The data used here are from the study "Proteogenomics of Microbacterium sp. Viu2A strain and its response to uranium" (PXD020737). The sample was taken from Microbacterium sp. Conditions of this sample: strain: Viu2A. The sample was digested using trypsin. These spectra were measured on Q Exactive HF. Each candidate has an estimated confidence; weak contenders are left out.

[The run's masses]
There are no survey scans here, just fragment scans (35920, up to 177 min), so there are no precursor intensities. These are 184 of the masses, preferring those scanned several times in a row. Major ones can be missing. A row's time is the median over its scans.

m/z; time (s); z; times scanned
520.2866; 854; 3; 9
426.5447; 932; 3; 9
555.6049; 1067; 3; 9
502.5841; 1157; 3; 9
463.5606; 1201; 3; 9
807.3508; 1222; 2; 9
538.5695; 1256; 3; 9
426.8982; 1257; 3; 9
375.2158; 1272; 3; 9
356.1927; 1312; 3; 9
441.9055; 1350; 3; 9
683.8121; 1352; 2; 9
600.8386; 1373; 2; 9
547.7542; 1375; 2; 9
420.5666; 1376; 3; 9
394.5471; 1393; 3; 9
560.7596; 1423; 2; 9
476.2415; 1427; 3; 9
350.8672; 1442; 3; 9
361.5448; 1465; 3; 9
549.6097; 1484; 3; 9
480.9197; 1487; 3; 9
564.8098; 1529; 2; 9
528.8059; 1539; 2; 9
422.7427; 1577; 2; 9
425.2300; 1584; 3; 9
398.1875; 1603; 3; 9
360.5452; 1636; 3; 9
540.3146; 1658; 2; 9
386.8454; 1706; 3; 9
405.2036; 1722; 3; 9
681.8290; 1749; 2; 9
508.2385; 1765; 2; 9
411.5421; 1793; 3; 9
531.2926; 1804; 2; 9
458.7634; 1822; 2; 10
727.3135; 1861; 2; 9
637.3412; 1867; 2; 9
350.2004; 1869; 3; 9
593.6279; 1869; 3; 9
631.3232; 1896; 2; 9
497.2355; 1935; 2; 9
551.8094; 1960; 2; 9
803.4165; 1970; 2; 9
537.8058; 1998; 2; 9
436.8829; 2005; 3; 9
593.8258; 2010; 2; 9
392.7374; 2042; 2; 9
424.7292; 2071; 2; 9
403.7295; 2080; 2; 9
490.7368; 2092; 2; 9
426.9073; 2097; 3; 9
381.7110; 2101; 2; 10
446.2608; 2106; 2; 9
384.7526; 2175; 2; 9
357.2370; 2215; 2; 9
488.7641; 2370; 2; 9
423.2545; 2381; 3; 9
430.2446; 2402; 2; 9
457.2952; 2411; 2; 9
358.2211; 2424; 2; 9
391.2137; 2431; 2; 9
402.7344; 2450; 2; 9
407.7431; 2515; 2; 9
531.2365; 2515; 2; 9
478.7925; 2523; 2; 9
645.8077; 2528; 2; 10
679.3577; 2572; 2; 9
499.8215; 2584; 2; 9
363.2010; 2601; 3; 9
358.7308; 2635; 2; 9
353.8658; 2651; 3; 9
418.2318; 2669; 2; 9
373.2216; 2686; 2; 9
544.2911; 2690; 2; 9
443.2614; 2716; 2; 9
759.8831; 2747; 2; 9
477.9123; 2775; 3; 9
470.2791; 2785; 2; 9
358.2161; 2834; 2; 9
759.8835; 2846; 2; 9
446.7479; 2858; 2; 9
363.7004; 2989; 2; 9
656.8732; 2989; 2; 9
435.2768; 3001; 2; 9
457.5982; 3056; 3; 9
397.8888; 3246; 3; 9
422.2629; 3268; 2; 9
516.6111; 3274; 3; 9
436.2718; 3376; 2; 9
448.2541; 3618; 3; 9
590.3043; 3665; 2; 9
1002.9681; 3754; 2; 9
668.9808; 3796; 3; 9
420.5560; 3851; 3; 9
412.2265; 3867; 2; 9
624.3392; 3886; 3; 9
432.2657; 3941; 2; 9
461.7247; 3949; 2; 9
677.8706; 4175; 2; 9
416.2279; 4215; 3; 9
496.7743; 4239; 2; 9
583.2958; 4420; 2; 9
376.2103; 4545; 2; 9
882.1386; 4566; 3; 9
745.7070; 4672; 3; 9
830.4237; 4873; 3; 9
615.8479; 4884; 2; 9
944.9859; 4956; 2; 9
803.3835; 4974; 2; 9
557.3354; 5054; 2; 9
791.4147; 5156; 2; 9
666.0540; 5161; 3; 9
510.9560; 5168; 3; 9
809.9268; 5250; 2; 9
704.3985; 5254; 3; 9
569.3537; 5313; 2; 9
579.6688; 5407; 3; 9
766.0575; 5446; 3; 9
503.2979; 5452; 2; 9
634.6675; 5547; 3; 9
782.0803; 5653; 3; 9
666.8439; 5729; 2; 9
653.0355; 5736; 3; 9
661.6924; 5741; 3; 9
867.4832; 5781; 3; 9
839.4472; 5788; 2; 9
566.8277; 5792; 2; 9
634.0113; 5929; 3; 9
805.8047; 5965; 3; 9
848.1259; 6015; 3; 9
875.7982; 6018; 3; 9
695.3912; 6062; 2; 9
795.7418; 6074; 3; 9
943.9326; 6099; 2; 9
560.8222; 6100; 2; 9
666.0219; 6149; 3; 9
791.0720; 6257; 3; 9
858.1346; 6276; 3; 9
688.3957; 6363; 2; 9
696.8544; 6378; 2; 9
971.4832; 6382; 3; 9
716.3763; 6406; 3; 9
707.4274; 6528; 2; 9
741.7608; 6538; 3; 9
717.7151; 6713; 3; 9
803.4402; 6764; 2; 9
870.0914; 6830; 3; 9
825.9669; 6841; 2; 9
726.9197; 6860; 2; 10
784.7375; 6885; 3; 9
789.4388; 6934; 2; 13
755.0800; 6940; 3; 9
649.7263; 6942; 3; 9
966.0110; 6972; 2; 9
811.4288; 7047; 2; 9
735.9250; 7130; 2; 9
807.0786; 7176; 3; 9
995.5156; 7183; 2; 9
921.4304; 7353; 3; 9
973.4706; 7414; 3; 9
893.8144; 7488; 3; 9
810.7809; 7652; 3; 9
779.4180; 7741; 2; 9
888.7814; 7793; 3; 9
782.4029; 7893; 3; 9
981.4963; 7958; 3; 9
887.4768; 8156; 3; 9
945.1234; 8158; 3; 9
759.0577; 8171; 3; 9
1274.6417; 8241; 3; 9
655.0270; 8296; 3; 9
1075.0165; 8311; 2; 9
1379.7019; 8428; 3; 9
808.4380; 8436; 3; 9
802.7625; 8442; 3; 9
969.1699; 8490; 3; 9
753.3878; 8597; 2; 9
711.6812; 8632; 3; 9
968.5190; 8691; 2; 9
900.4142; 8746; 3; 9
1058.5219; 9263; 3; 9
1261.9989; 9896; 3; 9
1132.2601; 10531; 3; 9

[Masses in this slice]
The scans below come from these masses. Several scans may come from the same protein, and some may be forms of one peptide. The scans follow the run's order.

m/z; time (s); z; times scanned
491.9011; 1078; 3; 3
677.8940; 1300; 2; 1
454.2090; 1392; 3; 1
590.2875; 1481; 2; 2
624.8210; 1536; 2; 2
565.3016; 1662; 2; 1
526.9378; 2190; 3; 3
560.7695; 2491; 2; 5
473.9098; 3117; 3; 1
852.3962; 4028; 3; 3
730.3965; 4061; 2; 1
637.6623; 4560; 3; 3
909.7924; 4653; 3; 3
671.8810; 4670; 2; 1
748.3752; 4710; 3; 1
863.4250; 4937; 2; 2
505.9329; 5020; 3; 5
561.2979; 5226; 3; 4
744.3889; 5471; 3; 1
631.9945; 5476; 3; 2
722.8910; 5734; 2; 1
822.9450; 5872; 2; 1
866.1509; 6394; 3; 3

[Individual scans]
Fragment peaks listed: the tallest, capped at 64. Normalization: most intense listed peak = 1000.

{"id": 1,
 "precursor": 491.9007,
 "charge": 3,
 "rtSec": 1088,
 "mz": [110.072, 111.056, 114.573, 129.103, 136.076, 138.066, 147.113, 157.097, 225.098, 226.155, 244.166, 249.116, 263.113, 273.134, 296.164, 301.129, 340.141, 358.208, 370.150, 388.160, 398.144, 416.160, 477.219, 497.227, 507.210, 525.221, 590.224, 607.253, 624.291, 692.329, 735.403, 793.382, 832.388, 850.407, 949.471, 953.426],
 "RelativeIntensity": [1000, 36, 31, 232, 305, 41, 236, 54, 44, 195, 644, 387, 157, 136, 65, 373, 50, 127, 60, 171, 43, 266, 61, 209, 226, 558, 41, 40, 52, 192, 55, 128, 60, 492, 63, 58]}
Assignments: 110.072 [imm. H], 244.166 [y(2)], 525.221 [b(4)], 850.407 [y(8)], 301.129 [b(2)], 136.076 [imm. Y], 147.113 [y(1)], 129.103 [y(1)-H2O], 507.210 [b(4)-H2O], 497.227 [a(4)], 226.155 [y(2)-H2O], 692.329 [y(6)], 388.160 [b(3)], 263.113 [b(4)++], 273.134 [a(2)], 793.382 [y(7)], 358.208 [y(3)], 949.471 [y(9)], 477.219 [b(9)++], 832.388 [y(8)-H2O], 370.150 [b(3)-H2O], 953.426 [b(9)], 157.097 [int. VG], 624.291 [b(5)], 225.098 [int. SH], 607.253 [b(11)-NH3++]
Candidate sequences:
#1 HYSHVGTGNYNPK [almost certain]

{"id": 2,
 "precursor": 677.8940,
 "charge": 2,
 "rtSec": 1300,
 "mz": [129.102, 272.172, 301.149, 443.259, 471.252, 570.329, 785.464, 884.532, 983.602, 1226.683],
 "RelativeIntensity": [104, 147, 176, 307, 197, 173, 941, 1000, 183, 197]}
Assignments: 884.532 [y(8)], 785.464 [y(7)], 443.259 [a(5)], 1226.683 [y(12)], 471.252 [b(5)], 983.602 [y(9)], 301.149 [b(3)], 570.329 [b(6)], 272.172 [y(2)]
Candidate sequences:
#1 KGDAVVGSIKQPR [almost certain]

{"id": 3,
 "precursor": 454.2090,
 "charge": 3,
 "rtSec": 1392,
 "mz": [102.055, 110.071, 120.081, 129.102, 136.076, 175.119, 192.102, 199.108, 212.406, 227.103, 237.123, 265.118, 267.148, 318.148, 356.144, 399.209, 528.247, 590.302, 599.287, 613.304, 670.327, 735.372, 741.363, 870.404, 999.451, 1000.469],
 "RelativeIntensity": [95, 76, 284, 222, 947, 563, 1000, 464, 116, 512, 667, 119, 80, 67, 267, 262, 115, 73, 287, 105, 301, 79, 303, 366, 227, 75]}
Assignments: 136.076 [imm. Y], 237.123 [a(2)], 175.119 [y(1)], 227.103 [int. PE], 199.108 [int. TP], 870.404 [y(8)], 741.363 [y(7)], 670.327 [y(6)], 599.287 [y(5)], 356.144 [int. PEE], 399.209 [y(3)], 999.451 [y(9)], 265.118 [b(2)], 528.247 [y(4)], 102.055 [imm. E], 110.071 [imm. H]
Candidate sequences:
#1 YTPEEAAAESHR [almost certain]

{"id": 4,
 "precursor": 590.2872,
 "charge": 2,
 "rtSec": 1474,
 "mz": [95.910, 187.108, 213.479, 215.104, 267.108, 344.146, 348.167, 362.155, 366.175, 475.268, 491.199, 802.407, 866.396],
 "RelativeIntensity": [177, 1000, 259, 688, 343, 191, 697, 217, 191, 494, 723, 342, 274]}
Assignments: 187.108 [a(2)], 215.104 [b(2)], 802.407 [y(9)-CH4SO], 866.396 [y(9)]
Candidate sequences:
#1 DVVGM[+15.9949]AQTGTGK [about even]

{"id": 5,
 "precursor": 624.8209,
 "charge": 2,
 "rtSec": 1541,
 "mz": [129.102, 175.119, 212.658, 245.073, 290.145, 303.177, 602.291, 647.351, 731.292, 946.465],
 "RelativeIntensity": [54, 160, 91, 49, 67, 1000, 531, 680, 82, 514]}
Assignments: 303.177 [y(2)], 647.351 [b(5)], 602.291 [y(5)], 946.465 [b(8)], 175.119 [y(1)]
Candidate sequences:
#1 IYRVDPSDQR [highly likely]

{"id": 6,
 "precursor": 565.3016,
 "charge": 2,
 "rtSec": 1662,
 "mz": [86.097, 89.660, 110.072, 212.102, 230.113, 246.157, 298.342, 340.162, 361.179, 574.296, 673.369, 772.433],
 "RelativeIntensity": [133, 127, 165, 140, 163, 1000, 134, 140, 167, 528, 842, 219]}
Assignments: 246.157 [y(2)], 673.369 [y(7)], 574.296 [y(6)], 772.433 [y(8)], 361.179 [y(3)], 230.113 [b(3)], 212.102 [b(3)-H2O], 340.162 [b(4)-H2O]
Candidate sequences:
#1 AGTQVVGGVN[+0.9840]AR [almost certain]

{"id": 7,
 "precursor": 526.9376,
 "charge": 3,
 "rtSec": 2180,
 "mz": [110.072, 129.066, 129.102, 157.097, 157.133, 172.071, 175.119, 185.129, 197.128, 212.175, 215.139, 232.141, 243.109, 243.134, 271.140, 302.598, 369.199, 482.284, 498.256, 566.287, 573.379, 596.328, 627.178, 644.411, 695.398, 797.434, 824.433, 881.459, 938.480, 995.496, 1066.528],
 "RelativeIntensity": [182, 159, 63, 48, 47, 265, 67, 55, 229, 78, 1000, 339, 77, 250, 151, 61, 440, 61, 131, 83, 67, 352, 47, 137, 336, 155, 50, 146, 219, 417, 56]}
Assignments: 369.199 [y(3)], 596.328 [y(5)], 232.141 [y(2)], 172.071 [int. GGG], 110.072 [imm. H], 271.140 [int. VGN], 243.109 [int. GNA], 175.119 [y(1)], 482.284 [y(4)]
Candidate sequences:
#1 DIVGNAGGGELNIHGR [highly likely]

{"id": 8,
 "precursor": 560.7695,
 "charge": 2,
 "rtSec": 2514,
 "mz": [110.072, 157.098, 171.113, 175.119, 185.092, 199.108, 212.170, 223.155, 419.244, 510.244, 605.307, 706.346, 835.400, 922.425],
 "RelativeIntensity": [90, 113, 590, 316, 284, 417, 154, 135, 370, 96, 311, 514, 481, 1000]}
Assignments: 922.425 [y(8)], 171.113 [a(2)], 706.346 [y(6)], 835.400 [y(7)], 199.108 [b(2)], 419.244 [y(3)], 175.119 [y(1)], 605.307 [y(5)], 185.092 [int. PS], 157.098 [int. PS-CO], 510.244 [y(9)++]
Candidate sequences:
#1 TPSETADLMR [almost certain]

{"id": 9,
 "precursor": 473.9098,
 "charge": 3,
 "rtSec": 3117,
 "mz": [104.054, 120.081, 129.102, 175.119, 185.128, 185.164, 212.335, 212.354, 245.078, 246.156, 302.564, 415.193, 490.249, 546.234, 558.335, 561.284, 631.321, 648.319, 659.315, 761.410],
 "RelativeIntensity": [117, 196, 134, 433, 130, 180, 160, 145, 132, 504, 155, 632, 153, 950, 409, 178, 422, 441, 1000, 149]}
Assignments: 659.315 [b(5)], 546.234 [b(4)], 415.193 [b(3)], 648.319 [y(6)], 631.321 [a(5)], 561.284 [y(5)], 490.249 [y(4)], 761.410 [y(7)], 129.102 [y(1)-H2O], 245.078 [int. DE], 104.054 [imm. M]
Candidate sequences:
#1 REEMLLSADEVK [almost certain]

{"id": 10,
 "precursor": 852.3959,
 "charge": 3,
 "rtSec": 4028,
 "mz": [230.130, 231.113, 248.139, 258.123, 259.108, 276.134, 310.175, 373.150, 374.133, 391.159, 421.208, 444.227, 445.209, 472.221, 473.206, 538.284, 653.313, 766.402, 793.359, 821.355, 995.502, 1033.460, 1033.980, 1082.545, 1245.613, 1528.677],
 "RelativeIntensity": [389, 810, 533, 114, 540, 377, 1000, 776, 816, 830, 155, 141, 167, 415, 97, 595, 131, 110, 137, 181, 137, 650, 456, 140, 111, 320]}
Assignments: 310.175 [y(2)], 391.159 [b(3)], 374.133 [b(3)-NH3], 373.150 [b(3)-H2O], 1033.460 [y(18)++], 538.284 [y(4)], 259.108 [b(2)-NH3], 248.139 [a(2)], 472.221 [b(4)-H2O], 276.134 [b(2)], 421.208 [y(3)-H2O], 1082.545 [y(10)], 995.502 [y(9)], 653.313 [y(5)], 258.123 [b(2)-H2O], 1245.613 [y(11)], 766.402 [y(6)], 473.206 [b(4)-NH3]
Candidate sequences:
#1 QFDVPEDDRAHYSAGTIDVEYK [highly likely]

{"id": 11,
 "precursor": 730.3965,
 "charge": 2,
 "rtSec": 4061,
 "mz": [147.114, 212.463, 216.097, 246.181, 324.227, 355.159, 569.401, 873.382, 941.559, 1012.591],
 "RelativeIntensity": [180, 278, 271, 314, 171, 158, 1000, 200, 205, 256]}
Assignments: 569.401 [y(5)], 246.181 [y(2)], 216.097 [b(2)], 1012.591 [y(10)], 941.559 [y(9)], 873.382 [b(9)-H2O], 147.114 [y(1)], 324.227 [int. PII]
Candidate sequences:
#1 QSTMAESGVPIIVK [highly likely]

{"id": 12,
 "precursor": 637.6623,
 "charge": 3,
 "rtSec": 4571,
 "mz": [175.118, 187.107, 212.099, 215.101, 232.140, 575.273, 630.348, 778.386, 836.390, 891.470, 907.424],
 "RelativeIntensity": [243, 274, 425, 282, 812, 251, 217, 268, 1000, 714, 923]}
Assignments: 836.390 [y(8)], 907.424 [y(9)], 232.140 [y(2)], 891.470 [b(9)], 215.101 [int. VD], 187.107 [int. VD-CO], 778.386 [b(8)], 575.273 [y(5)], 175.118 [y(1)]
Candidate sequences:
#1 AAIGEHAQLLAGGFEVDGR [highly likely]

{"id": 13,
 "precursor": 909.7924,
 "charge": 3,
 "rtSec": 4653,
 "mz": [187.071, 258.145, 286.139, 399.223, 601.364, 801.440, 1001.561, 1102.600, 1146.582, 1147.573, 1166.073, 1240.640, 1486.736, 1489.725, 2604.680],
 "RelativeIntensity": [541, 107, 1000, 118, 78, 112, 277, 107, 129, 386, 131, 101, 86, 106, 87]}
Assignments: 286.139 [b(3)], 187.071 [b(2)], 1001.561 [y(9)], 399.223 [b(4)], 801.440 [y(7)], 258.145 [a(3)], 1102.600 [y(10)], 601.364 [y(5)]
Candidate sequences:
#1 GEVIASTFDRPAEDHTTVAELAIER [highly likely]

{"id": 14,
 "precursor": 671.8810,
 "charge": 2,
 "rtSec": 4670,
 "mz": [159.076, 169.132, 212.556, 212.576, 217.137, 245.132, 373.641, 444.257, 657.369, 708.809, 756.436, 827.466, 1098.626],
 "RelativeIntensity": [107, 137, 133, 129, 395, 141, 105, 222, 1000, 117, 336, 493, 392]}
Assignments: 657.369 [y(6)], 827.466 [y(8)], 217.137 [a(2)], 1098.626 [y(11)], 756.436 [y(7)], 245.132 [b(2)], 159.076 [int. TG]
Candidate sequences:
#1 IMTGLAVPTNIGR [highly likely]

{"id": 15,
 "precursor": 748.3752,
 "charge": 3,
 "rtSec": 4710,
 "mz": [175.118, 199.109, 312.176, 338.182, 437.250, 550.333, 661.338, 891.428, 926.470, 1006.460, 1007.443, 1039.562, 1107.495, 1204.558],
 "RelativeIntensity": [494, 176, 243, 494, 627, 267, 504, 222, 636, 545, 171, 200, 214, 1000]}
Assignments: 1204.558 [y(10)], 926.470 [b(8)], 437.250 [b(4)], 1006.460 [y(8)], 661.338 [y(5)], 175.118 [y(1)], 338.182 [b(3)], 550.333 [b(5)], 312.176 [y(2)], 891.428 [y(7)], 1107.495 [y(9)], 1039.562 [b(9)], 199.109 [int. PT]
Candidate sequences:
#1 ISHVINFDIPTDTESYVHR [almost certain]

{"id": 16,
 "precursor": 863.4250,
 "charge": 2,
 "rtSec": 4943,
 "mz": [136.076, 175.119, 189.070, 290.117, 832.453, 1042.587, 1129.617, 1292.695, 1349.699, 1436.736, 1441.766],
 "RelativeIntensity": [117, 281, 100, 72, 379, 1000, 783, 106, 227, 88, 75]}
Assignments: 1042.587 [y(10)], 1129.617 [y(11)], 832.453 [y(8)], 175.119 [y(1)], 1349.699 [b(14)], 136.076 [imm. Y], 1292.695 [y(12)], 189.070 [b(2)], 290.117 [b(3)]
Candidate sequences:
#1 GMTSGYSPIGATIISDR [almost certain]

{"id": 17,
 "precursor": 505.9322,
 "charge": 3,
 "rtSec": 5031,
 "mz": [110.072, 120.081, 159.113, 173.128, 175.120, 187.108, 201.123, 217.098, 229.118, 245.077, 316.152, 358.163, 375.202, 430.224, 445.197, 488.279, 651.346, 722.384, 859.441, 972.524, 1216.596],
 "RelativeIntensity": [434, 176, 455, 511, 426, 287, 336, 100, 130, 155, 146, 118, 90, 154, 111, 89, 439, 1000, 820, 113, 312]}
Assignments: 722.384 [y(6)], 859.441 [y(7)], 173.128 [int. SI-CO], 159.113 [a(2)], 651.346 [y(5)], 110.072 [imm. H], 175.120 [y(1)], 201.123 [int. SI], 1216.596 [y(10)], 187.108 [b(2)], 245.077 [int. DE], 430.224 [y(7)++], 316.152 [int. SID], 229.118 [int. ID], 358.163 [int. IDE], 972.524 [y(8)], 445.197 [int. SIDE], 375.202 [y(3)], 488.279 [y(4)]
Candidate sequences:
#1 VSIDELHAYLAER [almost certain]

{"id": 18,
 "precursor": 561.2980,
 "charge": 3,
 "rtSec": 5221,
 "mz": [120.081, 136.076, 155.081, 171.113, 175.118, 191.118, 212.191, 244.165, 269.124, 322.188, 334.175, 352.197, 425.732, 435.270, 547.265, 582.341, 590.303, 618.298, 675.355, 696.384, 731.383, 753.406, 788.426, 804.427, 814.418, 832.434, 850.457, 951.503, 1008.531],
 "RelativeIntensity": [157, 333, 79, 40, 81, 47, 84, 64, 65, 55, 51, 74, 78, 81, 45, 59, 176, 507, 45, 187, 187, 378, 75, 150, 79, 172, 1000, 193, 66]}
Assignments: 850.457 [y(7)], 618.298 [b(5)], 753.406 [y(6)], 951.503 [y(8)], 731.383 [b(6)], 696.384 [y(5)], 590.303 [a(5)], 832.434 [b(7)], 120.081 [imm. F], 435.270 [y(3)], 175.118 [y(1)], 814.418 [b(7)-H2O], 155.081 [int. PG], 425.732 [y(7)++], 269.124 [int. PGN], 582.341 [y(4)], 322.188 [y(2)], 191.118 [a(2)], 547.265 [int. FRNE]
Candidate sequences:
#1 AFRNEITPGNFIFR [almost certain]

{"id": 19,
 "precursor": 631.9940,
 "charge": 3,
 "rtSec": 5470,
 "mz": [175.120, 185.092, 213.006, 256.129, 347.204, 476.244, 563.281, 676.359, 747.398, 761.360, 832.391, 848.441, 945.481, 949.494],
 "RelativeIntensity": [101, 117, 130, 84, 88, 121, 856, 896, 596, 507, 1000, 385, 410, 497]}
Assignments: 832.391 [b(7)], 676.359 [y(6)], 563.281 [y(5)], 747.398 [y(7)], 761.360 [b(6)], 949.494 [y(9)], 945.481 [b(8)], 848.441 [y(8)], 476.244 [y(4)], 175.120 [y(1)], 347.204 [y(3)]
Candidate sequences:
#1 LNRFDDAITTALSETAR [almost certain]

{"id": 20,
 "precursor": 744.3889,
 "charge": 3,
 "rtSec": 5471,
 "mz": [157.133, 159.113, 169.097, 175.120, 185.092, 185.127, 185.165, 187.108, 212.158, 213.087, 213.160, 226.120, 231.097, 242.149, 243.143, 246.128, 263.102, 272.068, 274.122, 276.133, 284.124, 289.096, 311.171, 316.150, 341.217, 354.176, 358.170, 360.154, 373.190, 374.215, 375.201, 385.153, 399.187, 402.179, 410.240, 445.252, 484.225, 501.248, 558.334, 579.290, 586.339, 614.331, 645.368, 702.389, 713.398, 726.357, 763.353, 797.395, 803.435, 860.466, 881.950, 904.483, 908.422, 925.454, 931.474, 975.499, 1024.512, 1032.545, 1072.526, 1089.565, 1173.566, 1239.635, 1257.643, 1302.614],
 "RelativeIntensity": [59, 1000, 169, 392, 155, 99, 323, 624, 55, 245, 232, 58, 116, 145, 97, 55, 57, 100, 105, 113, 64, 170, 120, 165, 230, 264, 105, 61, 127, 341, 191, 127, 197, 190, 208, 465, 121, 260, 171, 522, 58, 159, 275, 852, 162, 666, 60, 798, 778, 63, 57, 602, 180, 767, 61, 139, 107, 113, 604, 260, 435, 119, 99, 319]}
Assignments: nothing assigned
Candidate sequences: unidentified
A peptide near this m/z would explain some peaks: VIQC[+57.0215]IVFDPAGQTTGSLAGAAR, 3+, precursor 744.72. Ions: 175.120 [y(1)], 213.160 [b(2)], 341.217 [b(3)], 374.215 [y(4)], 445.252 [y(5)], 501.248 [b(4)], 558.334 [y(6)], 614.331 [b(5)], 645.368 [y(7)], 702.389 [y(8)], 713.398 [b(6)], 803.435 [y(9)], 860.466 [b(7)], 904.483 [y(10)], 975.499 [b(8)], 1032.545 [y(11)], 1089.565 [y(12)]

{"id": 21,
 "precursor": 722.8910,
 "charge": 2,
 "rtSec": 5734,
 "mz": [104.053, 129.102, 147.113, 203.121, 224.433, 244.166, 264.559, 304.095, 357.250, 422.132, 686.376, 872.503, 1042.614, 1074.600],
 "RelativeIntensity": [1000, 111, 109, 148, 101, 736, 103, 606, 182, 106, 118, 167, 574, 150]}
Assignments: 104.053 [imm. M], 244.166 [y(2)], 304.095 [b(3)], 1042.614 [y(10)], 357.250 [y(3)], 872.503 [y(8)], 129.102 [y(1)-H2O], 147.113 [y(1)]
Candidate sequences:
#1 GDMVGLDSSIILPK [highly likely]

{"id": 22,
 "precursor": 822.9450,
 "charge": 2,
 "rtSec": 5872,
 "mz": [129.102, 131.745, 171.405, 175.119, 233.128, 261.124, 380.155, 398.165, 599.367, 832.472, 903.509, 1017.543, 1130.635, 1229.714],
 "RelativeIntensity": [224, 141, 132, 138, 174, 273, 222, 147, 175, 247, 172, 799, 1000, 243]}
Assignments: 1130.635 [y(10)], 1017.543 [y(9)], 832.472 [y(7)], 1229.714 [y(11)], 903.509 [y(8)], 398.165 [b(4)-H2O], 175.119 [y(1)]
Candidate sequences:
#1 ENATVLNAALMQTLR [highly likely]

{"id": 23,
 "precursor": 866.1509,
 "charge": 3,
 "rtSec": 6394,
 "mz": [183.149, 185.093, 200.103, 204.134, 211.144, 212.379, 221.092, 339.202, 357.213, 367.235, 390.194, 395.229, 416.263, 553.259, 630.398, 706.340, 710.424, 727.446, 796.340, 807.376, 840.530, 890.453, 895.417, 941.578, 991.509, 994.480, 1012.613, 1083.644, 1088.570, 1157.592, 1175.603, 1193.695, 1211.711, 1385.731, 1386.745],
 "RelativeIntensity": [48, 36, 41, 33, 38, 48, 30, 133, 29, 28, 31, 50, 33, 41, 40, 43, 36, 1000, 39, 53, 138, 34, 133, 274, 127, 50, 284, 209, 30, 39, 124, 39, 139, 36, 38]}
Assignments: 727.446 [y(7)], 1012.613 [y(10)], 941.578 [y(9)], 1083.644 [y(11)], 1211.711 [y(12)], 840.530 [y(8)], 339.202 [int. PIQ], 991.509 [b(9)], 1175.603 [b(11)], 395.229 [int. PSPI], 183.149 [int. PI-CO], 200.103 [int. QA], 630.398 [y(6)], 1157.592 [b(11)-H2O], 1193.695 [y(12)-H2O], 211.144 [int. PI], 1386.745 [b(13) isotope], 185.093 [int. PS], 710.424 [y(7)-NH3], 1385.731 [b(13)], 890.453 [b(8)], 416.263 [y(4)], 1088.570 [b(10)], 221.092 [int. GY], 357.213 [int. IKD]
Candidate sequences:
#1 AIKDLGYETPSPIQAATIPTLLAGR [almost certain]

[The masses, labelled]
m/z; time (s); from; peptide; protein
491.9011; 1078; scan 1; HYSHVGTGNYNPK; ppk
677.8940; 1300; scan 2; KGDAVVGSIKQPR; rho
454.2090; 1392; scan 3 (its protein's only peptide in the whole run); YTPEEAAAESHR; GNAT family N-acetyltransferase (A0ACD4B7U9) (rests on one peptide)
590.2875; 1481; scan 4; DVVGM[+15.9949]AQTGTGK (uncertain); deaD, if the peptide is right
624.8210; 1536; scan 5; IYRVDPSDQR; Hydantoinase/oxoprolinase family protein (A0ACD4B727)
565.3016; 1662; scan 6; AGTQVVGGVN[+0.9840]AR; sucD
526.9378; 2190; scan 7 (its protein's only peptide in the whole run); DIVGNAGGGELNIHGR; DUF2188 domain-containing protein (A0A147F595) (rests on one peptide)
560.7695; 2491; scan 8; TPSETADLMR; sucD
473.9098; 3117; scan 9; REEMLLSADEVK; rho
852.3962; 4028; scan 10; QFDVPEDDRAHYSAGTIDVEYK; Glycine--tRNA ligase (A0ACD4B4R8)
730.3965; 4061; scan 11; QSTMAESGVPIIVK; Aspartate aminotransferase family protein (A0A4Y4B4I8)
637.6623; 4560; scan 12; AAIGEHAQLLAGGFEVDGR; a variant or close relative of Hydantoinase/oxoprolinase family protein (A0ACD4B727)
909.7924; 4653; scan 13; GEVIASTFDRPAEDHTTVAELAIER; rho
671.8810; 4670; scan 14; IMTGLAVPTNIGR; ppk
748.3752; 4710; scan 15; ISHVINFDIPTDTESYVHR; deaD
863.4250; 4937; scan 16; GMTSGYSPIGATIISDR; Aspartate aminotransferase family protein (A0A4Y4B4I8)
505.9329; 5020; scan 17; VSIDELHAYLAER; Glycine--tRNA ligase (A0ACD4B4R8)
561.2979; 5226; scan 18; AFRNEITPGNFIFR; Glycine--tRNA ligase (A0ACD4B4R8)
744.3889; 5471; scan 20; unassigned; -
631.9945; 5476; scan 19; LNRFDDAITTALSETAR; deaD
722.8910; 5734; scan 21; GDMVGLDSSIILPK; Glycine--tRNA ligase (A0ACD4B4R8)
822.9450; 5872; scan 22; ENATVLNAALMQTLR; Hydantoinase/oxoprolinase family protein (A0ACD4B727)
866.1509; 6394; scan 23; AIKDLGYETPSPIQAATIPTLLAGR; deaD

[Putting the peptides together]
- Scans 1 and 14: 2 peptides of Polyphosphate kinase (ppk, A0AAJ5V9S4, Microbacterium maritypicum). These scans cover residues 88-100 and 479-491 of its 721 residues.
- Scans 2, 9 and 13: 3 peptides of Transcription termination factor Rho (rho, A0A4Y4B8I8, Microbacterium maritypicum). These scans cover residues 292-304, 426-450 and 568-579 of its 636 residues.
- Scans 5, 12 and 22: 3 peptides of Hydantoinase/oxoprolinase family protein (NMQ05_01575, A0ACD4B727, Microbacterium maritypicum) or of its close relatives.
- Scans 6 and 8: 2 peptides of Succinate--CoA ligase [ADP-forming] subunit alpha (sucD, A0AAJ5VD31, Microbacterium maritypicum). These scans cover residues 31-42 and 285-294 of its 300 residues.
- Scans 10, 17, 18 and 21: 4 peptides of Glycine--tRNA ligase (NMQ05_16380, A0ACD4B4R8, Microbacterium maritypicum). These scans cover residues 60-73, 193-206, 251-272 and 445-457 of its 461 residues.
- Scans 11 and 16: 2 peptides of Aspartate aminotransferase family protein (F6W70_04290, A0A4Y4B4I8, Microbacterium maritypicum). These scans cover residues 28-41 and 295-311 of its 464 residues.
- Scans 15, 19 and 23: 3 peptides of ATP-dependent RNA helicase DeaD (deaD, A0AAD4A0C5, Microbacterium maritypicum). These scans cover residues 27-51, 321-339 and 391-407 of its 608 residues. Scan 4 may belong here too.